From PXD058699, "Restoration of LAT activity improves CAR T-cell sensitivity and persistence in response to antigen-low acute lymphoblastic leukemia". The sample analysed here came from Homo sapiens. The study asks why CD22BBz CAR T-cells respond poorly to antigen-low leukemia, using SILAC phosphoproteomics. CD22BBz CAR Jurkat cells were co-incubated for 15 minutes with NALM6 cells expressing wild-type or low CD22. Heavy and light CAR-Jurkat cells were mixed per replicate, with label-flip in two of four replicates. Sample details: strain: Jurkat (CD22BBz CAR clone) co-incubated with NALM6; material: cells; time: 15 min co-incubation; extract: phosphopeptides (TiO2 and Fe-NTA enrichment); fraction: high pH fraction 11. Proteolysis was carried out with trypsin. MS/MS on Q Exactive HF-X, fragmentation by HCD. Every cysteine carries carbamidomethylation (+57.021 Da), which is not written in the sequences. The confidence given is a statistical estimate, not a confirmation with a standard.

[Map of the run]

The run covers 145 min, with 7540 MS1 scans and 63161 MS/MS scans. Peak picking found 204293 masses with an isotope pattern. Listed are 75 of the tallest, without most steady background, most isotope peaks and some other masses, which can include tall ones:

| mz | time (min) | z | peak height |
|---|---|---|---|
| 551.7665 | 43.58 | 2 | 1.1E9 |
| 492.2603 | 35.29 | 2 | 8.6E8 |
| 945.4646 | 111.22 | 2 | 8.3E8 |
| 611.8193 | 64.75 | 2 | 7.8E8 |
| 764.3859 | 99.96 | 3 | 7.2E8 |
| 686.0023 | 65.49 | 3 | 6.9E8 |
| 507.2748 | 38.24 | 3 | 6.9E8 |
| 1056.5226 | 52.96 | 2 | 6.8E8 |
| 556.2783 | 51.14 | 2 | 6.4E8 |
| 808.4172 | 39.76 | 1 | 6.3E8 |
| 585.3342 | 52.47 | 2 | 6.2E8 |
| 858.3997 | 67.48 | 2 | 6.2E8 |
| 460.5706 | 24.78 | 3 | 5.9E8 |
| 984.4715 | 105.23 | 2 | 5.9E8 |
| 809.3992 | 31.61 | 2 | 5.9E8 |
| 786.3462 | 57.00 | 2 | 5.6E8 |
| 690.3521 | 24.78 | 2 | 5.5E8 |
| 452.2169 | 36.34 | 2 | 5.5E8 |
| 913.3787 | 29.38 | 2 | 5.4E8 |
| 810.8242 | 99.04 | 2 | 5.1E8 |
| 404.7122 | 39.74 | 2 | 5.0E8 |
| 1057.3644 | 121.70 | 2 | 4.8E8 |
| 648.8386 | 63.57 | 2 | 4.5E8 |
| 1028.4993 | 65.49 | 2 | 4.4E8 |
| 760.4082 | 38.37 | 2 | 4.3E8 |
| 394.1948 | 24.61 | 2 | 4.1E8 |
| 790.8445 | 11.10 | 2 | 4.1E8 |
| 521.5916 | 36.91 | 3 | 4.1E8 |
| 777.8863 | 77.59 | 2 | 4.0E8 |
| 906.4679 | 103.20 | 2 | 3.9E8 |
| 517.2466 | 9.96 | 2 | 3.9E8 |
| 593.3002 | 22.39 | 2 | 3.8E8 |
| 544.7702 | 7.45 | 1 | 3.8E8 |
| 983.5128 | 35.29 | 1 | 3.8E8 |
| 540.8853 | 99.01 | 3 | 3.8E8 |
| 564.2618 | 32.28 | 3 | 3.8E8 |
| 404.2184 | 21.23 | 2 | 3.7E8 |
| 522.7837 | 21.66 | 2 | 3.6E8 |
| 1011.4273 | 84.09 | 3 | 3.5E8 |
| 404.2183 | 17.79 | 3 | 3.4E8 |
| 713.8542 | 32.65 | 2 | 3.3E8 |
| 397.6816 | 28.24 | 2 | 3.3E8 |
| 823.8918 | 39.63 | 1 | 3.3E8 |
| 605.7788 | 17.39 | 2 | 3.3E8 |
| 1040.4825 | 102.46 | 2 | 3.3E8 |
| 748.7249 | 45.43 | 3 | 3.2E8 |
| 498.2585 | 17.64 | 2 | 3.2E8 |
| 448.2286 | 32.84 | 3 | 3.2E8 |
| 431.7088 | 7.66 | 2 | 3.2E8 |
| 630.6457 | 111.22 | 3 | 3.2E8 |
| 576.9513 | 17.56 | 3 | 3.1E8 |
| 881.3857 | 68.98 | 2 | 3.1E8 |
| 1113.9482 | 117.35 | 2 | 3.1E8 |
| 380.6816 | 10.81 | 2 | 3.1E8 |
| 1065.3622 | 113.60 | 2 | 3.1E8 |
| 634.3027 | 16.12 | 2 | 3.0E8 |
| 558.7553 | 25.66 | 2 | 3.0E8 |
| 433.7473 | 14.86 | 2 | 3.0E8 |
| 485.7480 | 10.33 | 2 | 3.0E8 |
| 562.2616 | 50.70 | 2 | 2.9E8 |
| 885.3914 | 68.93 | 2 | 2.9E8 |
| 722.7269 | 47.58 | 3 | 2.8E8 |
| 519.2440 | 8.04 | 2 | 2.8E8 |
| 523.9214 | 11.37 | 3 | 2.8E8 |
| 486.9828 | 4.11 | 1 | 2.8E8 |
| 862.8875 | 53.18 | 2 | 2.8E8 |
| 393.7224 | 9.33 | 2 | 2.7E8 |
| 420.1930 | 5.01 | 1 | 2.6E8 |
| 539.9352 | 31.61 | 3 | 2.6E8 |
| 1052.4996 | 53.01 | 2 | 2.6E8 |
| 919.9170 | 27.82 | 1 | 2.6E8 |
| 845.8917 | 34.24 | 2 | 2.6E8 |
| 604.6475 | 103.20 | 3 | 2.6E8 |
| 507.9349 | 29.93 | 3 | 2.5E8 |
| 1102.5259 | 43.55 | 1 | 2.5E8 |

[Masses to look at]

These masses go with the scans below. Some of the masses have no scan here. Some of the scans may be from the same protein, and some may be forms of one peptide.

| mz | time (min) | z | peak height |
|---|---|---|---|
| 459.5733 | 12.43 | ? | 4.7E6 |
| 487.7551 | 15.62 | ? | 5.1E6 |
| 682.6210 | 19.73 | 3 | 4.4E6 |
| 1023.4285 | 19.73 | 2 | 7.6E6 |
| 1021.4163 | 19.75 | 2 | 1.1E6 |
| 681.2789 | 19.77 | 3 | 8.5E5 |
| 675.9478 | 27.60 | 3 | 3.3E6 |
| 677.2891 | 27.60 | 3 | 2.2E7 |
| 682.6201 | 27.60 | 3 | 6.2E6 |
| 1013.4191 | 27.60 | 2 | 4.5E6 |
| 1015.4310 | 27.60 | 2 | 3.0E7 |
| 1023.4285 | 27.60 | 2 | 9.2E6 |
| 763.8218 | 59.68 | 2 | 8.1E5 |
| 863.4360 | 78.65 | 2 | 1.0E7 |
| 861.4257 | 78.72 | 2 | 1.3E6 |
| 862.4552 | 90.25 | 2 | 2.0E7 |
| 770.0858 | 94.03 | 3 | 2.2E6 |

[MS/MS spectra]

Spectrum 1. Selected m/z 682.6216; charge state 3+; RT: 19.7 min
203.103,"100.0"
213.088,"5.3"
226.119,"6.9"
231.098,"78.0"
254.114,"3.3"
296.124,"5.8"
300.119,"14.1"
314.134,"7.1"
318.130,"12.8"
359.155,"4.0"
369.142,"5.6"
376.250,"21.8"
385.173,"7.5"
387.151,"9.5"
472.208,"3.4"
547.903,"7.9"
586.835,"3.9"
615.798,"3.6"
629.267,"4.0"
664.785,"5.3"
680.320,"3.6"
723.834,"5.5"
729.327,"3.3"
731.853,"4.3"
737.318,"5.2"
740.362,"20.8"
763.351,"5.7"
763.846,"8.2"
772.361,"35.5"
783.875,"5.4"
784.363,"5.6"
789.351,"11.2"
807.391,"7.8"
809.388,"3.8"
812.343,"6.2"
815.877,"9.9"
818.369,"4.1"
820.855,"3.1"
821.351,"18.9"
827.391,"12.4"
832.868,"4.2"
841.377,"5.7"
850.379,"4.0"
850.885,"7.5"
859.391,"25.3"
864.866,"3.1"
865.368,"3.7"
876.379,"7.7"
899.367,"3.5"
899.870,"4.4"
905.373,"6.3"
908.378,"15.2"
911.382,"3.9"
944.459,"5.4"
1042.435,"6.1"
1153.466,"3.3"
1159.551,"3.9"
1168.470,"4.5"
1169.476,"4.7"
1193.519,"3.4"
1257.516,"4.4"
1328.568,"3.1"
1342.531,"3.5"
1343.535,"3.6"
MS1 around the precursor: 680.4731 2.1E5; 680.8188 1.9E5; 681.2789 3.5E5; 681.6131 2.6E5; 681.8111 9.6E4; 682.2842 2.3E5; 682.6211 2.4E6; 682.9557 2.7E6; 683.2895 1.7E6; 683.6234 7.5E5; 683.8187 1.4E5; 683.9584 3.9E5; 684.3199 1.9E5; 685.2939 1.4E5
Putative peptide: TESSPSEASQHSM(ox)QS(ph)PQK(+4)
Match confidence: strong
Also possible: TESSPSEASQHS(ph)M(ox)QSPQK(+4) (very weak)
The doubt is over which residue is modified.
Annotation for the leading candidate: a2 = 203.103; b2-H2O = 213.088; PQ internal = 226.119; b2 = 231.098; PSE-H2O internal = 296.124; b3-H2O = 300.119; PSE internal = 314.134; b3 = 318.130; SSPS internal = 359.155; y3 = 376.250; PSEA internal = 385.173; b4-H2O = 387.151; PSEAS internal = 472.208; y11-H3PO4++ = 615.798; y10++ = 629.267; y11++ = 664.785; y12-H3PO4++ = 680.320; y13-H3PO4++ = 723.834; y14-H3PO4++ = 772.361; y14-CH4SO++ = 789.351; y7-H3PO4 = 807.391; y14-H2O++ = 812.343; y15-H3PO4++ = 815.877; y14++ = 821.351; y15-CH4SO++ = 832.868; y7-CH4SO = 841.377; y16-H3PO4++ = 859.391; y15++ = 864.866; y15++ 13C = 865.368; y16-CH4SO++ = 876.379; b17-H3PO4++ = 899.367; y16-NH3++ = 899.870; y7 = 905.373; y16++ = 908.378; y8-H3PO4 = 944.459; y8 = 1042.435; y9-NH3 = 1153.466; y10-H3PO4 = 1159.551; y10 = 1257.516; y11 = 1328.568

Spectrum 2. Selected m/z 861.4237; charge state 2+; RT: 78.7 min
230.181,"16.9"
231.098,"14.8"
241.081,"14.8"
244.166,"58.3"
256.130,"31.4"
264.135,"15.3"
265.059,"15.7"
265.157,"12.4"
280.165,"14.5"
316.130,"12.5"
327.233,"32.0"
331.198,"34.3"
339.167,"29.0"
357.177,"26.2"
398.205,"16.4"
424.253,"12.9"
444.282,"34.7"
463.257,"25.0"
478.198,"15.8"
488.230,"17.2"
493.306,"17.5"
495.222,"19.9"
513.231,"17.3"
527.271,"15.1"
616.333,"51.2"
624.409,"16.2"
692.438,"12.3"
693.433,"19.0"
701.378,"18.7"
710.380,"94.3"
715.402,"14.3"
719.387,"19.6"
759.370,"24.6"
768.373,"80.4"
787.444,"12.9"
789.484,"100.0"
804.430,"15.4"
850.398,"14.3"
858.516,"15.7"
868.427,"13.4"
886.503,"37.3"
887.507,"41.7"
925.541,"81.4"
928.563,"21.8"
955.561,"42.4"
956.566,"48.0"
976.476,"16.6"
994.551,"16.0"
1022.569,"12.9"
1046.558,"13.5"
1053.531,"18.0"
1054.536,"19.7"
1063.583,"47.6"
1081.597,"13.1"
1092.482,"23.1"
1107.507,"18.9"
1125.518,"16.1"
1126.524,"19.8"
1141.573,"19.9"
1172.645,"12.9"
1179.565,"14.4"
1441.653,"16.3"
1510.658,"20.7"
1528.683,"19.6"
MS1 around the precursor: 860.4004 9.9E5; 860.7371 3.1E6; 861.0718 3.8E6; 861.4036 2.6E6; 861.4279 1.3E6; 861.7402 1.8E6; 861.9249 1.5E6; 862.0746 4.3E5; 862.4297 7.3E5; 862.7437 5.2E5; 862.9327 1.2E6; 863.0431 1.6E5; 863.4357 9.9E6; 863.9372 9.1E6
Putative peptide: SVPGTTSS(ph)PLVGDISPK
Match confidence: strong
Also possible: SVPGTTS(ph)SPLVGDISPK (very weak)
The doubt is over which residue is modified.
Annotation for the leading candidate: y2 = 244.166; PGT internal = 256.130; y3 = 331.198; PGTT internal = 357.177; y4 = 444.282; y6 = 616.333; y7 = 715.402; y15-H3PO4++ = 719.387; y15-H2O++ = 759.370; y15++ = 768.373; y9 = 925.541; y10-H3PO4 = 994.551; y11-H3PO4 = 1081.597; y11 = 1179.565

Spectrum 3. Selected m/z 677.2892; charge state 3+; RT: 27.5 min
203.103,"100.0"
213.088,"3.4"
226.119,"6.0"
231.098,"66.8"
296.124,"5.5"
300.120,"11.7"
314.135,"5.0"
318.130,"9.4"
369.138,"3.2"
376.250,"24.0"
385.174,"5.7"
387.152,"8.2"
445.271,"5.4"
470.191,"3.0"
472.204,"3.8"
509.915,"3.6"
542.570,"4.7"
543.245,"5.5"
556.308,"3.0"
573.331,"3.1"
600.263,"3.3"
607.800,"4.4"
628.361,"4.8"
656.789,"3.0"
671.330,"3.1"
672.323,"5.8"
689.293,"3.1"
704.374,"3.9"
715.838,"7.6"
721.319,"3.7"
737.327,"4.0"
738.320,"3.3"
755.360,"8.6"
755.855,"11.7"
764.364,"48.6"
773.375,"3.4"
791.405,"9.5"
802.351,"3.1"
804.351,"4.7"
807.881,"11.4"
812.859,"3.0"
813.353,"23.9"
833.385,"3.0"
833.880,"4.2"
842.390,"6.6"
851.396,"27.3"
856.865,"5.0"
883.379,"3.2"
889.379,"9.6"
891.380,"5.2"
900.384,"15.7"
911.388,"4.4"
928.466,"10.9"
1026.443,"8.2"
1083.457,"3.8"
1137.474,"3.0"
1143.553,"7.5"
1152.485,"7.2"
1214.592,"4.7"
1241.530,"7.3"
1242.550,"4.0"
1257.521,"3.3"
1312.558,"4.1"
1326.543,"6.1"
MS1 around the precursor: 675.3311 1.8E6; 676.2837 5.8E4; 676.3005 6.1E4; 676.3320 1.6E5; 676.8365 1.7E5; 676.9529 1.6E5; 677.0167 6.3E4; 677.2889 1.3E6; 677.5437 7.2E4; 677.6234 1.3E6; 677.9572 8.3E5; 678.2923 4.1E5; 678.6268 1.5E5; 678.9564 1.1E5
Relative to scan 1, the neutral mass is about 16.00 Da lighter. Recurring here: scan 1's b2, b3 and y3. Shifted by that mass, divided by the ion's charge: scan 1's y7 to 889.379, y8 to 1026.443, y10 to 1241.530, y11 to 1312.558, y11++ to 656.789.
Putative peptide: TESSPSEASQHSMQS(ph)PQK(+4)
Match confidence: very strong
Also possible: none
Annotation: a2 = 203.103; b2-H2O = 213.088; PQ internal = 226.119; b2 = 231.098; PSE-H2O internal = 296.124; b3-H2O = 300.120; PSE internal = 314.135; b3 = 318.130; y3 = 376.250; PSEA internal = 385.174; b4-H2O = 387.152; y4-H3PO4 = 445.271; PSEAS internal = 472.204; y4 = 543.245; y5-H3PO4 = 573.331; PSEASQ internal = 600.263; y11-H3PO4++ = 607.800; y11++ = 656.789; y12-H3PO4++ = 672.323; y6-H3PO4 = 704.374; y13-H3PO4++ = 715.838; y12++ = 721.319; y14-H3PO4++ = 764.364; y7-H3PO4 = 791.405; y6 = 802.351; y14-H2O++ = 804.351; y15-H3PO4++ = 807.881; y14++ = 813.353; y16-H3PO4++ = 851.396; y15++ = 856.865; y7 = 889.379; b17-H3PO4++ = 891.380; y16++ = 900.384; y8-H3PO4 = 928.466; y8 = 1026.443; y9-NH3 = 1137.474; y10-H3PO4 = 1143.553; y11-H3PO4 = 1214.592; y10 = 1241.530; y11 = 1312.558

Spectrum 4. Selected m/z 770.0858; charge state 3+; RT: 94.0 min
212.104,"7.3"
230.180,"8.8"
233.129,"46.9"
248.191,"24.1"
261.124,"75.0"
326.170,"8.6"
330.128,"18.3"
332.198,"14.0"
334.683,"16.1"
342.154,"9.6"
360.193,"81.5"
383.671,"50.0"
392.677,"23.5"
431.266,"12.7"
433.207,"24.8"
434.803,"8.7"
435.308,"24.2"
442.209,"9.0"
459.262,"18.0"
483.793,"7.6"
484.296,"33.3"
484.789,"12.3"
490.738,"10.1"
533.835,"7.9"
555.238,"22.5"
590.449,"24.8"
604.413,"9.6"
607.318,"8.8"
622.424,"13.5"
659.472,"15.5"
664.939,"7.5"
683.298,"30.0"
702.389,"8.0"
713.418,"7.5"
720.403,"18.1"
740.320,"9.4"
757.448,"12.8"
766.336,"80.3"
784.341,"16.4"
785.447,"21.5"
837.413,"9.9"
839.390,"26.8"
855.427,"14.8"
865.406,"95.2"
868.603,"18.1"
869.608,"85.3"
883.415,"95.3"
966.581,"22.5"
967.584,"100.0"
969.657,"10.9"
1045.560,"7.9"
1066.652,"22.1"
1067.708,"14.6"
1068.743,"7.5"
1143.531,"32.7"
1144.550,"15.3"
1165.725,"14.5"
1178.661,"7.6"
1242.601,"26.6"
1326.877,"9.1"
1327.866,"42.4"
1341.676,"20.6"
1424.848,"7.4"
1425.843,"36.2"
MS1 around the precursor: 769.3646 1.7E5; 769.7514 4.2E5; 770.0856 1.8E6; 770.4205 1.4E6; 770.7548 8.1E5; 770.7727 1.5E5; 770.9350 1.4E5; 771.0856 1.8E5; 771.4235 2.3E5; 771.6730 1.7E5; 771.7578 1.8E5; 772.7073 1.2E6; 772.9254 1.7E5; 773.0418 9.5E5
Putative peptide: R(+6)S(ph)PQQTVPYVVPLS(ph)PK(+4)LPK(+4)
Match confidence: very strong
Also possible: none
Annotation: y2-H2O = 230.180; PY-CO internal = 233.129; y2 = 248.191; PY internal = 261.124; b2 = 330.128; b5++ = 342.154; VPY internal = 360.193; b6-H2O++ = 383.671; b6++ = 392.677; b7-H2O++ = 433.207; y8-H3PO4++ = 435.308; b7++ = 442.209; VPYV internal = 459.262; y8++ = 484.296; b8++ = 490.738; y9++ = 533.835; b4 = 555.238; y5 = 590.449; PLS(ph)PK(+4) internal = 607.318; y6-H3PO4 = 659.472; b5 = 683.298; y12++ = 713.418; PLS(ph)PK(+4)L internal = 720.403; y6 = 757.448; b6-H2O = 766.336; b6 = 784.341; b7-H2O = 865.406; y8-H3PO4 = 869.608; b7 = 883.415; y8 = 967.584; b9-H3PO4 = 1045.560; y9 = 1066.652; b9 = 1143.531; y10 = 1165.725; b10 = 1242.601; y12-H3PO4 = 1327.866; b11 = 1341.676; y12 = 1425.843

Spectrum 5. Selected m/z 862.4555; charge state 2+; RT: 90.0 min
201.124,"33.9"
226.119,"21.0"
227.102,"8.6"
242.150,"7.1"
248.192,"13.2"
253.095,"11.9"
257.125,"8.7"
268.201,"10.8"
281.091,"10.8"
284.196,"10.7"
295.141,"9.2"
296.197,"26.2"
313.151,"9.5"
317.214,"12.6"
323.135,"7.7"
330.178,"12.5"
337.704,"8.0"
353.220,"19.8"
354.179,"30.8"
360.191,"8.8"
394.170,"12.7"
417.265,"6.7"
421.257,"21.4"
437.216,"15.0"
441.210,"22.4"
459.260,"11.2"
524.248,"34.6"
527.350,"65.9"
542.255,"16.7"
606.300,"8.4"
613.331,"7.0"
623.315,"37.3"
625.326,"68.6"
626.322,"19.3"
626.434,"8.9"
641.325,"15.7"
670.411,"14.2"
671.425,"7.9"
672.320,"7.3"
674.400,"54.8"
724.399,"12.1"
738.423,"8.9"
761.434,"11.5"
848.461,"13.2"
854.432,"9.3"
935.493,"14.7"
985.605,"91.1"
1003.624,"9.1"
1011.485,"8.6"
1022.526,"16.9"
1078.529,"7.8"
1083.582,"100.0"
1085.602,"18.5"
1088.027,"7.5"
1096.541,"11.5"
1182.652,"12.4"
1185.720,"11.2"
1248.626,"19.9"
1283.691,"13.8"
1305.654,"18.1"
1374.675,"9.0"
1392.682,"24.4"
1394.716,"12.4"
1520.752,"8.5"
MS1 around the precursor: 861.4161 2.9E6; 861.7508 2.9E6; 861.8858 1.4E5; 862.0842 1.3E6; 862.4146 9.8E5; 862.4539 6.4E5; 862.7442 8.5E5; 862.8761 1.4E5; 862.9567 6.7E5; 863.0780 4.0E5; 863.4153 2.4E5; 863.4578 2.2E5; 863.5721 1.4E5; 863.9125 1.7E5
Putative peptide: SPQQTVPYVVPLS(ph)PK(+4)
Match confidence: very strong
Also possible: none
Annotation: TV internal = 201.124; PQ internal = 226.119; y2 = 248.192; LS(ph)-CO internal = 253.095; QQ internal = 257.125; LS(ph) internal = 281.091; b3-H2O = 295.141; VVP internal = 296.197; b3 = 313.151; y3-H3PO4 = 317.214; PQQ internal = 354.179; VPY internal = 360.191; b4 = 441.210; VPYV internal = 459.260; b5-H2O = 524.248; y5-H3PO4 = 527.350; b5 = 542.255; a6 = 613.331; b6-H2O = 623.315; y5 = 625.326; b6 = 641.325; y6 = 724.399; y9-H3PO4 = 985.605; y9 = 1083.582; y10 = 1182.652; y11-H3PO4 = 1185.720; y11 = 1283.691; y12-NH3 = 1394.716

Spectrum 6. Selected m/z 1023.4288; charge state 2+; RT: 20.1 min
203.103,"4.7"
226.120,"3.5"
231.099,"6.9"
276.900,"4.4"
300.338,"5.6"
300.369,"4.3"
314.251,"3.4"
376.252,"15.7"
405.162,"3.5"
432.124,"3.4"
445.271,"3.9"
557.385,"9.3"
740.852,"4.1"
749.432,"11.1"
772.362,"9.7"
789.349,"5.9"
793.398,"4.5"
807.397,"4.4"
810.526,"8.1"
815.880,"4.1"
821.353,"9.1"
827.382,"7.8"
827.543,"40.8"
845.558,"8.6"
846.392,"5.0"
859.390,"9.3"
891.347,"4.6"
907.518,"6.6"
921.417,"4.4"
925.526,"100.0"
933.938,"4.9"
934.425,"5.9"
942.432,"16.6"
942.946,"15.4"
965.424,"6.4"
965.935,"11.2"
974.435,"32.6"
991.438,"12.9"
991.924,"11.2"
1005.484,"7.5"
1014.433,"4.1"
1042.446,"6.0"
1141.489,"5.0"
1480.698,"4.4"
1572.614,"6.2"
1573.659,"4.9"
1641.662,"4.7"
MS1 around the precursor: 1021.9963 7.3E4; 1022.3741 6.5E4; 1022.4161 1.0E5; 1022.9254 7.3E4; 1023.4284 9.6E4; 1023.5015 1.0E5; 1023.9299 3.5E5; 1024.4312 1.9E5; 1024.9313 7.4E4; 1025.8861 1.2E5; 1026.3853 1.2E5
The same neutral mass as scan 1, in a different charge state and at about the same time. The peaks in common include scan 1's b2, y3, y8 and y14++.
Putative peptide: TESSPSEASQHSM(ox)QS(ph)PQK(+4)
Match confidence: strong
Also possible: none
Annotation: a2 = 203.103; b2 = 231.099; y3 = 376.252; b4 = 405.162; y4-H3PO4 = 445.271; y14-H3PO4++ = 772.362; y14-CH4SO++ = 789.349; y7-H3PO4 = 807.397; y15-H3PO4++ = 815.880; y14++ = 821.353; y16-H3PO4++ = 859.390; parent-H3PO4++ = 974.435; parent-CH4SO++ = 991.438; parent-H2O++ = 1014.433; y8 = 1042.446; b11 = 1141.489; b15-H3PO4 = 1572.614; y14 = 1641.662

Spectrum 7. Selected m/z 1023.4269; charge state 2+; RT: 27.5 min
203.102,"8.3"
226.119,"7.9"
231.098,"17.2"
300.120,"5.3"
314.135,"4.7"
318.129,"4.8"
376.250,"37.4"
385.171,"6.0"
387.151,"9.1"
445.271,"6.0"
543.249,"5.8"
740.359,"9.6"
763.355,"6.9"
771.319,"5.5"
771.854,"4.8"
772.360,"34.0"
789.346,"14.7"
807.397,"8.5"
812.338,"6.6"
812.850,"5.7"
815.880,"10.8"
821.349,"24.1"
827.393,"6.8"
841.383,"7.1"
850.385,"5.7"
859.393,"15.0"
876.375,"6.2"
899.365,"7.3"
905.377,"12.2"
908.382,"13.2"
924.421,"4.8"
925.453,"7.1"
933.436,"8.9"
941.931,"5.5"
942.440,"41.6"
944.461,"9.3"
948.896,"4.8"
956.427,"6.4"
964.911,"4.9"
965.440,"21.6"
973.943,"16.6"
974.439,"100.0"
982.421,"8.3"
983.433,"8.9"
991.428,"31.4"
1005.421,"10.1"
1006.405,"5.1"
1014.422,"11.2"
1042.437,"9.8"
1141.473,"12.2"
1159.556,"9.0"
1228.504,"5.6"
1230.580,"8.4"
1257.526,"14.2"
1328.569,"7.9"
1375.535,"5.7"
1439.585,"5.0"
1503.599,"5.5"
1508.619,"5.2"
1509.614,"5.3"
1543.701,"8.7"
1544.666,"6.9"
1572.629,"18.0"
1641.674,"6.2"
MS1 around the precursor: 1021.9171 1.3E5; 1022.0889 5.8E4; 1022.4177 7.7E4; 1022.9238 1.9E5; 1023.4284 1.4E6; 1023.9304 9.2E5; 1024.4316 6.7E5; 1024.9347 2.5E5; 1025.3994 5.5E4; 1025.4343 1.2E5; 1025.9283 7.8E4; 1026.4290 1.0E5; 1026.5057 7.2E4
Same neutral mass as scan 1, at another charge, but 8 min later. Shared peaks include scan 1's b3, y3, y7, y8, y10, y11, y14++ and y16++.
Putative peptide: TESSPSEASQHSM(ox)QS(ph)PQK(+4)
Match confidence: very strong
Also possible: none
Annotation: a2 = 203.102; PQ internal = 226.119; b2 = 231.098; b3-H2O = 300.120; PSE internal = 314.135; b3 = 318.129; y3 = 376.250; PSEA internal = 385.171; b4-H2O = 387.151; y4-H3PO4 = 445.271; y4 = 543.249; b8-H2O = 771.319; y14-H3PO4++ = 772.360; y14-CH4SO++ = 789.346; y7-H3PO4 = 807.397; y14-H2O++ = 812.338; y14-NH3++ = 812.850; y15-H3PO4++ = 815.880; y14++ = 821.349; y16-H3PO4++ = 859.393; b9 = 876.375; b17-H3PO4++ = 899.365; y7 = 905.377; y16++ = 908.382; y8-H3PO4 = 944.461; parent-H3PO4++ = 974.439; parent-CH4SO++ = 991.428; parent-H2O++ = 1014.422; y8 = 1042.437; b11 = 1141.473; y10-H3PO4 = 1159.556; b12 = 1228.504; y11-H3PO4 = 1230.580; y10 = 1257.526; y11 = 1328.569; b13 = 1375.535; y12-H2O = 1439.585; b14 = 1503.599; y14-H3PO4 = 1543.701; b15-H3PO4 = 1572.629; y14 = 1641.674

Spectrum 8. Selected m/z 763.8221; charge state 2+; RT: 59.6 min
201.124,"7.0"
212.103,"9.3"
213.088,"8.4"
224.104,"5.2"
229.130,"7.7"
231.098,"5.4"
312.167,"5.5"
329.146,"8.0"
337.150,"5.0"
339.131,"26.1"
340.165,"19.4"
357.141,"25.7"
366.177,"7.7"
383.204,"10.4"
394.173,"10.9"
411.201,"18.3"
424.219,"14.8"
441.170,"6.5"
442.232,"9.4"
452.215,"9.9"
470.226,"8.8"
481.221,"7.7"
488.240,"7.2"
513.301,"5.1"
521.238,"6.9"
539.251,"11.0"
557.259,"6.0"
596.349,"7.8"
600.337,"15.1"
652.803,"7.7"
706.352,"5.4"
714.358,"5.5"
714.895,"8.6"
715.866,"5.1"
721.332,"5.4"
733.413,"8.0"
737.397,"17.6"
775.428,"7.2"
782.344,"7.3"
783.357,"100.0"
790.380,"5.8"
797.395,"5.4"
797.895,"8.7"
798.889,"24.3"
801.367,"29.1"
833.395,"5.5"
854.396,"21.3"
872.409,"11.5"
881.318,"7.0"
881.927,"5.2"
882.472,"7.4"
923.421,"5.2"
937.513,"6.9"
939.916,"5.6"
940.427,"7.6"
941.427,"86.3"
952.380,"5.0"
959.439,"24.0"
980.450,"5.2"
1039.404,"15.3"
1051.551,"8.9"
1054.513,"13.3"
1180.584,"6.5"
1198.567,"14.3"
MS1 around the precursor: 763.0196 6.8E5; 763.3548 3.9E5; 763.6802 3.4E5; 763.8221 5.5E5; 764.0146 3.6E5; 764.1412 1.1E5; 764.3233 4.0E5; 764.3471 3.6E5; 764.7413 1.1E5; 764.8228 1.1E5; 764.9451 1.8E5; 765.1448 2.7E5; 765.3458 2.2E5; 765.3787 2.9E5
Putative peptide: ETGSISAPS(ph)ECFR(+6)
Match confidence: strong
Also possible: none
Annotation: SI internal = 201.124; b2-H2O = 213.088; b2 = 231.098; b4-H2O = 357.141; y6++ = 441.170; b5-H2O = 470.226; b5 = 488.240; b6-H2O = 557.259; y6-H3PO4 = 783.357; y7-H3PO4 = 854.396; y6 = 881.318; b10-H3PO4 = 941.427; y7 = 952.380; b10 = 1039.404; y9-H3PO4 = 1054.513; y11-H3PO4 = 1198.567

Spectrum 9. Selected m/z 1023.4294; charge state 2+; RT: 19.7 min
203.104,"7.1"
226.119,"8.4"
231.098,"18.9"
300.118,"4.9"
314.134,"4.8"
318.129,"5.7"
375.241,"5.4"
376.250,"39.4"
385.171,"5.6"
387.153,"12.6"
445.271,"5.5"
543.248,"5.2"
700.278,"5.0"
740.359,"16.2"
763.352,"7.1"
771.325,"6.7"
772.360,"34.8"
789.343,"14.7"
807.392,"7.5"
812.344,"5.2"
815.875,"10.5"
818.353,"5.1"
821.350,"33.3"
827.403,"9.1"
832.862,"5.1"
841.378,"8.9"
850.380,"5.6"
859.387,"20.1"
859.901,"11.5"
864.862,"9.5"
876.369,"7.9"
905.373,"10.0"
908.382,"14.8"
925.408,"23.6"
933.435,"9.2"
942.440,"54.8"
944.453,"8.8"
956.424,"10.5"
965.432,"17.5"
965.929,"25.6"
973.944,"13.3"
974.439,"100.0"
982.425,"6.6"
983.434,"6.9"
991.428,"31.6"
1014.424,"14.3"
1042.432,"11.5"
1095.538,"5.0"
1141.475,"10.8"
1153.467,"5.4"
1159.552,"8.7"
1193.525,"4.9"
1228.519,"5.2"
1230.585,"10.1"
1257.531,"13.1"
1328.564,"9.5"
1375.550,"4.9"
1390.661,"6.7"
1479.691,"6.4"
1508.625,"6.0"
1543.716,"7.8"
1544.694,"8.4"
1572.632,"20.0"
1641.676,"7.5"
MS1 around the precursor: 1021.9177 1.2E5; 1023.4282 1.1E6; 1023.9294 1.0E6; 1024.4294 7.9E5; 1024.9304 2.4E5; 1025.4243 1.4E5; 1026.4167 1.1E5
The same precursor as scan 6 and at about the same time. Recurring here: scan 6's b2, b11, y3, y8, y14 and y14++.
Putative peptide: TESSPSEASQHSM(ox)QS(ph)PQK(+4)
Match confidence: very strong
Also possible: none
Annotation: a2 = 203.104; PQ internal = 226.119; b2 = 231.098; b3-H2O = 300.118; PSE internal = 314.134; b3 = 318.129; y3 = 376.250; PSEA internal = 385.171; b4-H2O = 387.153; y4-H3PO4 = 445.271; y4 = 543.248; b7-H2O = 700.278; b8-H2O = 771.325; y14-H3PO4++ = 772.360; y7-H3PO4 = 807.392; y14-H2O++ = 812.344; y15-H3PO4++ = 815.875; y6 = 818.353; y14++ = 821.350; y15-CH4SO++ = 832.862; y7-CH4SO = 841.378; y16-H3PO4++ = 859.387; y15++ = 864.862; b9 = 876.369; y7 = 905.373; y16++ = 908.382; y8-H3PO4 = 944.453; parent-H3PO4++ = 974.439; parent-CH4SO++ = 991.428; parent-H2O++ = 1014.424; y8 = 1042.432; b11 = 1141.475; y9-NH3 = 1153.467; y10-H3PO4 = 1159.552; y10-CH4SO = 1193.525; b12 = 1228.519; y11-H3PO4 = 1230.585; y10 = 1257.531; y11 = 1328.564; b13 = 1375.550; y14-H3PO4 = 1543.716; b15-H3PO4 = 1572.632; y14 = 1641.676

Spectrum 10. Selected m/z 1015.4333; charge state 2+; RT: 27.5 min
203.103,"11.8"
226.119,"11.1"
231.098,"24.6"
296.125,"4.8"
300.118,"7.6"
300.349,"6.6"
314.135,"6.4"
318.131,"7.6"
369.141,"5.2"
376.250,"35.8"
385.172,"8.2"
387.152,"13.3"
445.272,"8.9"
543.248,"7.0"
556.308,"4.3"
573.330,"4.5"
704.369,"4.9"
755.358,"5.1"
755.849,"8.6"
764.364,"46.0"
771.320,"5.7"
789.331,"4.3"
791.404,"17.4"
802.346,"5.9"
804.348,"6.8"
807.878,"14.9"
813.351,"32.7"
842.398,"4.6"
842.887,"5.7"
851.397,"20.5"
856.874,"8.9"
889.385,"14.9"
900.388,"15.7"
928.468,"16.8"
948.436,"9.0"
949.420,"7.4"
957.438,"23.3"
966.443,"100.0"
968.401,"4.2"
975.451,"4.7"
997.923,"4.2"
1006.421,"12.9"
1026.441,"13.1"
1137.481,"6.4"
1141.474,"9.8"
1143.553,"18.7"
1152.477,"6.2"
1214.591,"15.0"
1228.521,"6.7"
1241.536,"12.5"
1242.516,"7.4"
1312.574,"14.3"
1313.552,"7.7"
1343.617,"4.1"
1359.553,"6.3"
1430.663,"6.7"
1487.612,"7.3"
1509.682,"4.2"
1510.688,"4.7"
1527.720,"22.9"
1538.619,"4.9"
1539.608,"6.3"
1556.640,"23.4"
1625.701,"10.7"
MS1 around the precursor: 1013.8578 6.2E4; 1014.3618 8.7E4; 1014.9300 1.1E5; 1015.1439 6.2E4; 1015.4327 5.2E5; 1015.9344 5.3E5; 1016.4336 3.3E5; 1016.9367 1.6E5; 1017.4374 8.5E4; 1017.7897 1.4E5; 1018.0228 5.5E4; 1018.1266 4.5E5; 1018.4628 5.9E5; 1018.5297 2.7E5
Same neutral mass as scan 3, at another charge and at about the same time. Recurring here: scan 3's y6, y7, y8, y10, y11, y14++, y15++ and y16++.
Putative peptide: TESSPSEASQHSMQS(ph)PQK(+4)
Match confidence: very strong
Also possible: none
Annotation: a2 = 203.103; PQ internal = 226.119; b2 = 231.098; PSE-H2O internal = 296.125; b3-H2O = 300.118; PSE internal = 314.135; b3 = 318.131; y3 = 376.250; PSEA internal = 385.172; b4-H2O = 387.152; y4-H3PO4 = 445.272; y4 = 543.248; y5-H3PO4 = 573.330; y6-H3PO4 = 704.369; y14-H3PO4++ = 764.364; b8-H2O = 771.320; b8 = 789.331; y7-H3PO4 = 791.404; y6 = 802.346; y14-H2O++ = 804.348; y15-H3PO4++ = 807.878; y14++ = 813.351; y16-H3PO4++ = 851.397; y15++ = 856.874; y7 = 889.385; y16++ = 900.388; y8-H3PO4 = 928.468; parent-H3PO4++ = 966.443; parent-H2O++ = 1006.421; y8 = 1026.441; y9-NH3 = 1137.481; b11 = 1141.474; y10-H3PO4 = 1143.553; y11-H3PO4 = 1214.591; b12 = 1228.521; y10 = 1241.536; y11 = 1312.574; y12-H3PO4 = 1343.617; b13 = 1359.553; y13-H3PO4 = 1430.663; b14 = 1487.612; y14-H3PO4 = 1527.720; b15-H3PO4 = 1556.640; y14 = 1625.701

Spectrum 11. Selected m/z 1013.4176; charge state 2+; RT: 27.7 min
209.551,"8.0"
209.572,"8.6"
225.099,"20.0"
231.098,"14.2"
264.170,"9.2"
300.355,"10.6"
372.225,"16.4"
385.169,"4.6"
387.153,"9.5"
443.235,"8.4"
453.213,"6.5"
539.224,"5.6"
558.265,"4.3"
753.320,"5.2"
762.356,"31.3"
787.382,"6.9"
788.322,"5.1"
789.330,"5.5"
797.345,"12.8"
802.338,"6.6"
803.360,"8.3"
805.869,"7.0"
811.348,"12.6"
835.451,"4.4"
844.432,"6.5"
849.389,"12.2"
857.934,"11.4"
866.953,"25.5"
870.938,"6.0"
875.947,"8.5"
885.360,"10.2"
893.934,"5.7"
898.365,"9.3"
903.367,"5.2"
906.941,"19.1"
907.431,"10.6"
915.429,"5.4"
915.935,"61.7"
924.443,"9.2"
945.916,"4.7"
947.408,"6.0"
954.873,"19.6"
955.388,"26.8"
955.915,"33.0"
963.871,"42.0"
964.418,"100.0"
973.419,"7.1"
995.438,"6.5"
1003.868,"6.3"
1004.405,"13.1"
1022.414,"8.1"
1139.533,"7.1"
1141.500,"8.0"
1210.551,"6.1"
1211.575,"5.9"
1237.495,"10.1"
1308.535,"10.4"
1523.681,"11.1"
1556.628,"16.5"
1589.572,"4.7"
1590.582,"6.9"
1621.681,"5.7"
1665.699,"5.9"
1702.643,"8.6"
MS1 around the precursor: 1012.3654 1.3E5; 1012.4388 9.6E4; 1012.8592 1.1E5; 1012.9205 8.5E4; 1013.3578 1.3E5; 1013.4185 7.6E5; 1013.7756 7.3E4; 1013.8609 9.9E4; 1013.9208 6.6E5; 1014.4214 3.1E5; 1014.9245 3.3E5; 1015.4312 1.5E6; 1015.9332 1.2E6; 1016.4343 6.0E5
Against scan 3, the neutral mass is about 4.03 Da lighter. The peaks in common include that scan's b2. Shifted by that mass: scan 3's y3 to 372.225, y4 to 539.224, y7 to 885.360, y8 to 1022.414, y10 to 1237.495.
Putative peptide: TESSPSEASQHSMQS(ph)PQK
Match confidence: very strong
Also possible: none
Annotation: HS internal = 225.099; b2 = 231.098; y3 = 372.225; b4-H2O = 387.153; y4 = 539.224; y14-H3PO4++ = 762.356; y7-H3PO4 = 787.382; b8 = 789.330; y14-H2O++ = 802.338; y15-H3PO4++ = 805.869; y14++ = 811.348; y16-H3PO4++ = 849.389; y7 = 885.360; y16++ = 898.365; y8-H3PO4 = 924.443; parent-H3PO4++ = 964.418; b10 = 1004.405; y8 = 1022.414; y10-H3PO4 = 1139.533; y11-H3PO4 = 1210.551; y10 = 1237.495; y11 = 1308.535; y14-H3PO4 = 1523.681; b15-H3PO4 = 1556.628; y14 = 1621.681

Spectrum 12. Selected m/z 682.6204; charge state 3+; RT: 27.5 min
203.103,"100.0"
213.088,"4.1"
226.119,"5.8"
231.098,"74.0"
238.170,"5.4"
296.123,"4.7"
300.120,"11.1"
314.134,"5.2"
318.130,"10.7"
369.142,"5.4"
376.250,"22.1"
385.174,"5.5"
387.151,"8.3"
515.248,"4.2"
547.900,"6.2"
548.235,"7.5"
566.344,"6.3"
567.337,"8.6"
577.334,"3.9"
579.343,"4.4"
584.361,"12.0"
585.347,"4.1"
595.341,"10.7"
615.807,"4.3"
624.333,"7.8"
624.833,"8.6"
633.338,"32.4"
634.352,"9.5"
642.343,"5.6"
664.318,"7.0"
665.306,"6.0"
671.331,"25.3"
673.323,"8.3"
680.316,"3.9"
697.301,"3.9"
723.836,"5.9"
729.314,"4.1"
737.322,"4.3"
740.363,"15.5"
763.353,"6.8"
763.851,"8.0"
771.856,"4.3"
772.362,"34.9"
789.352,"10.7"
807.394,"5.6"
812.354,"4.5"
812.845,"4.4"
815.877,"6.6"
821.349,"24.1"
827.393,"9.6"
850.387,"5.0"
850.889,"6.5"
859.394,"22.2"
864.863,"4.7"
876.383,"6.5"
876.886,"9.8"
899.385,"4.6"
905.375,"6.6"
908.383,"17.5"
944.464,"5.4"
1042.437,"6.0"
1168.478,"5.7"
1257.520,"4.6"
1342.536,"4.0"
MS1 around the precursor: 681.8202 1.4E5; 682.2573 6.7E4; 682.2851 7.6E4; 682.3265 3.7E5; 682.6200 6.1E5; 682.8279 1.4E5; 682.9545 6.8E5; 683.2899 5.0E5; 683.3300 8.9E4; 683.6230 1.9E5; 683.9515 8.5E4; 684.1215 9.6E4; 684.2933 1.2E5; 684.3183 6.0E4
The same neutral mass as scan 7, at another charge and at about the same time. The peaks in common include scan 7's b2, b3, y3, y7, y8, y10, y14++ and y16++.
Putative peptide: TESSPSEASQHSM(ox)QS(ph)PQK(+4)
Match confidence: strong
Also possible: TESSPSEASQHS(ph)M(ox)QSPQK(+4) (very weak)
The doubt is over which residue is modified.
Annotation for the leading candidate: a2 = 203.103; b2-H2O = 213.088; PQ internal = 226.119; b2 = 231.098; PSE-H2O internal = 296.123; b3-H2O = 300.120; PSE internal = 314.134; b3 = 318.130; y3 = 376.250; PSEA internal = 385.174; b4-H2O = 387.151; y12-H3PO4++ = 680.316; y13-H3PO4++ = 723.836; y14-H3PO4++ = 772.362; y14-CH4SO++ = 789.352; y7-H3PO4 = 807.394; y15-H3PO4++ = 815.877; y14++ = 821.349; y16-H3PO4++ = 859.394; y15++ = 864.863; y16-CH4SO++ = 876.383; y16-CH4SO++ 13C = 876.886; y7 = 905.375; y16++ = 908.383; y8-H3PO4 = 944.464; y8 = 1042.437; y10 = 1257.520

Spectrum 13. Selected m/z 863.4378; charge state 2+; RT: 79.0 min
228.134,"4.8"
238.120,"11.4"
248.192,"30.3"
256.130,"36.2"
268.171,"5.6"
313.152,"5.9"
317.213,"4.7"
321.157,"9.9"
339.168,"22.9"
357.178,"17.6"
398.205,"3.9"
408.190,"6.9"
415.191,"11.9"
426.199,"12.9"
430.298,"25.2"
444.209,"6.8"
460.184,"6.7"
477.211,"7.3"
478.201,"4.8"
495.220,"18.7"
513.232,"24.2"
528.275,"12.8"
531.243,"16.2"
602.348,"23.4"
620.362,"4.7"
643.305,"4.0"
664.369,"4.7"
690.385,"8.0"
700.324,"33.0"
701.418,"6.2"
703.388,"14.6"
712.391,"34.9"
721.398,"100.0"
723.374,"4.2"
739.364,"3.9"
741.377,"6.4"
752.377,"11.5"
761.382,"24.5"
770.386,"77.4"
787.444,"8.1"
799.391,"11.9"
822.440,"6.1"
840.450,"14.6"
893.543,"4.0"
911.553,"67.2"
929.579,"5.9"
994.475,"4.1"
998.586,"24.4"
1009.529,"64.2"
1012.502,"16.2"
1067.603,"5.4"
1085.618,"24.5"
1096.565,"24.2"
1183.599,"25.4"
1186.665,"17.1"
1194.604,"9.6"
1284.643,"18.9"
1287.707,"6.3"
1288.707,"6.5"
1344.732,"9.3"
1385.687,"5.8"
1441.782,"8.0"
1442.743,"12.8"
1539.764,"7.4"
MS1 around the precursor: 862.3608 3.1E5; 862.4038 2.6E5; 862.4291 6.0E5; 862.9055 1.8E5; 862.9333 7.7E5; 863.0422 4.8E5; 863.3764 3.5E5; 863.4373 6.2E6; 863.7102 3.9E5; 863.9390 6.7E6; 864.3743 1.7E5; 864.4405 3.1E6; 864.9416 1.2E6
Compared with scan 2, the neutral mass is about 4.03 Da heavier. Moved by the same mass, divided by the ion's charge: scan 2's y2 to 248.192, y11 to 1183.599, y15++ to 770.386.
Putative peptide: SVPGTTSSPLVGDIS(ph)PK(+4)
Match confidence: very strong
Also possible: none
Annotation: PGT-H2O internal = 238.120; y2 = 248.192; PGT internal = 256.130; y3-H3PO4 = 317.213; PGTT internal = 357.178; y3 = 415.191; y4-H3PO4 = 430.298; PGTTS internal = 444.209; y4 = 528.275; PGTTSS internal = 531.243; y6-H3PO4 = 602.348; y5 = 643.305; y6 = 700.324; y7-H3PO4 = 701.418; y15-H3PO4++ = 721.398; y15-H2O++ = 761.382; y15++ = 770.386; y7 = 799.391; y9-H3PO4 = 911.553; y10-H3PO4 = 998.586; y9 = 1009.529; y11-H3PO4 = 1085.618; y10 = 1096.565; y11 = 1183.599; y12-H3PO4 = 1186.665; y12 = 1284.643; y13-H3PO4 = 1287.707; y13-H3PO4 13C = 1288.707; y14-H3PO4 = 1344.732; y13 = 1385.687; y15-H3PO4 = 1441.782; y15 = 1539.764

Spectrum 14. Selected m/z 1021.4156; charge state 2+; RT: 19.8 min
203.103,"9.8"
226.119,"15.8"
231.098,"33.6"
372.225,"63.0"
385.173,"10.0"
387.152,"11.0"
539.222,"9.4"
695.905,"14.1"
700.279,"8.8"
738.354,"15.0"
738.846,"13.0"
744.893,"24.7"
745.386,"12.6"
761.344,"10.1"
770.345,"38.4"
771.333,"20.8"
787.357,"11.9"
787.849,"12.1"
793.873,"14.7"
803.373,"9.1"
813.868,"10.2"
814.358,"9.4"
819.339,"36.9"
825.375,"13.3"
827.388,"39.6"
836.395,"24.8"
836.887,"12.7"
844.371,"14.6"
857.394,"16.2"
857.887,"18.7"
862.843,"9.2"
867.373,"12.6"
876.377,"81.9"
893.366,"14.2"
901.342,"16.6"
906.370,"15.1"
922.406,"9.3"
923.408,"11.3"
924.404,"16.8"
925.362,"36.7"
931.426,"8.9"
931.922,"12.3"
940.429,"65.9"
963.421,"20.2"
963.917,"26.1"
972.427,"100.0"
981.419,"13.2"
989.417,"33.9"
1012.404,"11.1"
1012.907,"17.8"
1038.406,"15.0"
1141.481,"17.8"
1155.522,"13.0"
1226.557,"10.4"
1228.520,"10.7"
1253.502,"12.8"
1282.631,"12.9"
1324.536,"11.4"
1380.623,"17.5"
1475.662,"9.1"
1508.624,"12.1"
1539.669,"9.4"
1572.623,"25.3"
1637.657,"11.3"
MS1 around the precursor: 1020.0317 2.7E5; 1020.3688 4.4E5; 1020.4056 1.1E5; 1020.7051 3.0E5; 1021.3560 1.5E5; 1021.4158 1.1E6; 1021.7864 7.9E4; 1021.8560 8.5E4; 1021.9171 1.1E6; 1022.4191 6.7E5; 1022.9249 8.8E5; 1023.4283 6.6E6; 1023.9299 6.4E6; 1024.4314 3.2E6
Compared with scan 7, this peptide measures about 4.02 Da lighter. Shared peaks include scan 7's b2, b11 and b12. Shifted by that mass: scan 7's y3 to 372.225, y4 to 539.222, y7 to 901.342, y8 to 1038.406, y10 to 1253.502.
Putative peptide: TESSPSEASQHSM(ox)QS(ph)PQK
Match confidence: very strong
Also possible: none
Annotation: a2 = 203.103; PQ internal = 226.119; b2 = 231.098; y3 = 372.225; PSEA internal = 385.173; b4-H2O = 387.152; y4 = 539.222; b7-H2O = 700.279; y14-H3PO4++ = 770.345; y7-H3PO4 = 803.373; y15-H3PO4++ = 813.868; y14++ = 819.339; y15++ = 862.843; y7 = 901.342; y16++ = 906.370; y8-H3PO4 = 940.429; parent-H3PO4++ = 972.427; parent-CH4SO++ = 989.417; parent-H2O++ = 1012.404; parent-NH3++ = 1012.907; y8 = 1038.406; b11 = 1141.481; y10-H3PO4 = 1155.522; y11-H3PO4 = 1226.557; b12 = 1228.520; y10 = 1253.502; y11 = 1324.536; y14-H3PO4 = 1539.669; b15-H3PO4 = 1572.623; y14 = 1637.657

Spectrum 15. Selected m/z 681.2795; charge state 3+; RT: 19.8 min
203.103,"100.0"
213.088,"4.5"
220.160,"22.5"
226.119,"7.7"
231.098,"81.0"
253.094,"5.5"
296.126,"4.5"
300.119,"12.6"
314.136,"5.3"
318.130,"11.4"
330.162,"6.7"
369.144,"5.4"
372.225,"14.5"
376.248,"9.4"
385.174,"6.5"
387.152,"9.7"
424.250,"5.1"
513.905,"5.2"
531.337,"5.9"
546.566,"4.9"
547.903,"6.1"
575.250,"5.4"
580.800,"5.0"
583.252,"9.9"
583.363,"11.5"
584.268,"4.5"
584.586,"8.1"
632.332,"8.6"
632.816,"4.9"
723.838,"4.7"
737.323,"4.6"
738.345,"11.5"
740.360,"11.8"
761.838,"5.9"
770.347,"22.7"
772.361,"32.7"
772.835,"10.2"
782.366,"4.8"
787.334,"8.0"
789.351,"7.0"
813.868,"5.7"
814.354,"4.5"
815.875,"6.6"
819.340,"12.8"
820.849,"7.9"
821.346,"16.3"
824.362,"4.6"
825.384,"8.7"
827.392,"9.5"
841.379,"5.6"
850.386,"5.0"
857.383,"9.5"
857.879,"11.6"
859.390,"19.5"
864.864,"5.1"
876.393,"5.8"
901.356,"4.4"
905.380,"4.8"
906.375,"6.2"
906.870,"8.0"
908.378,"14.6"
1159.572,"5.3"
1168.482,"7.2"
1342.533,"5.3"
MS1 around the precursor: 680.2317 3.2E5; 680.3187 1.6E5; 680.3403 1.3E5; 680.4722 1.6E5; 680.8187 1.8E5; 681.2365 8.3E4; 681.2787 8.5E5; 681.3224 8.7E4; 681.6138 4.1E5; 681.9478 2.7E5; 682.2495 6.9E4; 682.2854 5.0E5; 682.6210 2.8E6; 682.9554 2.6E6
The same neutral mass as scan 14, at another charge and at about the same time. Shared peaks include that scan's b2, y3, y7, y14++ and y16++.
Putative peptide: TESSPSEASQHSM(ox)QS(ph)PQK
Match confidence: moderate
Also possible: TESSPSEASQHS(ph)M(ox)QSPQK (very weak)
The doubt is over which residue is modified.
Annotation for the leading candidate: a2 = 203.103; b2-H2O = 213.088; PQ internal = 226.119; b2 = 231.098; PSE-H2O internal = 296.126; b3-H2O = 300.119; PSE internal = 314.136; b3 = 318.130; y3 = 372.225; PSEA internal = 385.174; b4-H2O = 387.152; y14-H3PO4++ = 770.347; y14-CH4SO++ = 787.334; y15-H3PO4++ = 813.868; y14++ = 819.340; y16-H3PO4++ = 857.383; y16-H3PO4++ 13C = 857.879; y7 = 901.356; y16++ = 906.375; y16++ 13C = 906.870

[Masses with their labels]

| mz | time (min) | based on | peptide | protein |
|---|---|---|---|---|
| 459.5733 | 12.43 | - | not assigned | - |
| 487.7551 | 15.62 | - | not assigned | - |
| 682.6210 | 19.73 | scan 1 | TESSPSEASQHSM(ox)QS(ph)PQK(+4) (site uncertain) | SCML2 |
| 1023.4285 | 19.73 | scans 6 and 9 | TESSPSEASQHSM(ox)QS(ph)PQK(+4) | SCML2 |
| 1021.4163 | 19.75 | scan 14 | TESSPSEASQHSM(ox)QS(ph)PQK | SCML2 |
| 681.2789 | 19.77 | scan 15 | TESSPSEASQHSM(ox)QS(ph)PQK (site uncertain) | SCML2 |
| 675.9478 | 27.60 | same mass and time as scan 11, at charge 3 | TESSPSEASQHSMQS(ph)PQK | SCML2 |
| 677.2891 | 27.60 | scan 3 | TESSPSEASQHSMQS(ph)PQK(+4) | SCML2 |
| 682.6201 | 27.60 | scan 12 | TESSPSEASQHSM(ox)QS(ph)PQK(+4) (site uncertain) | SCML2 |
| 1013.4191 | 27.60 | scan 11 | TESSPSEASQHSMQS(ph)PQK | SCML2 |
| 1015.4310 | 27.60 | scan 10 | TESSPSEASQHSMQS(ph)PQK(+4) | SCML2 |
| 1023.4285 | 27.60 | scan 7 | TESSPSEASQHSM(ox)QS(ph)PQK(+4) | SCML2 |
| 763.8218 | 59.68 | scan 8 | ETGSISAPS(ph)ECFR(+6) | SCML2 |
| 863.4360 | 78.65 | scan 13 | SVPGTTSSPLVGDIS(ph)PK(+4) | SCML2 |
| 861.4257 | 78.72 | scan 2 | SVPGTTSS(ph)PLVGDISPK (site uncertain) | SCML2 |
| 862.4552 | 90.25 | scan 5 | SPQQTVPYVVPLS(ph)PK(+4) | SCML2 |
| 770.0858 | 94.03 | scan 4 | R(+6)S(ph)PQQTVPYVVPLS(ph)PK(+4)LPK(+4) | SCML2 |

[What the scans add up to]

- Scans 1, 2, 3, 4, 5, 6, 7, 8, 9, 10, 11, 12, 13, 14 and 15: 5 peptides of Sex comb on midleg-like protein 2 (SCML2, Q9UQR0). These scans cover residues 41-53, 253-270, 498-516 and 576-592 of its 700 residues.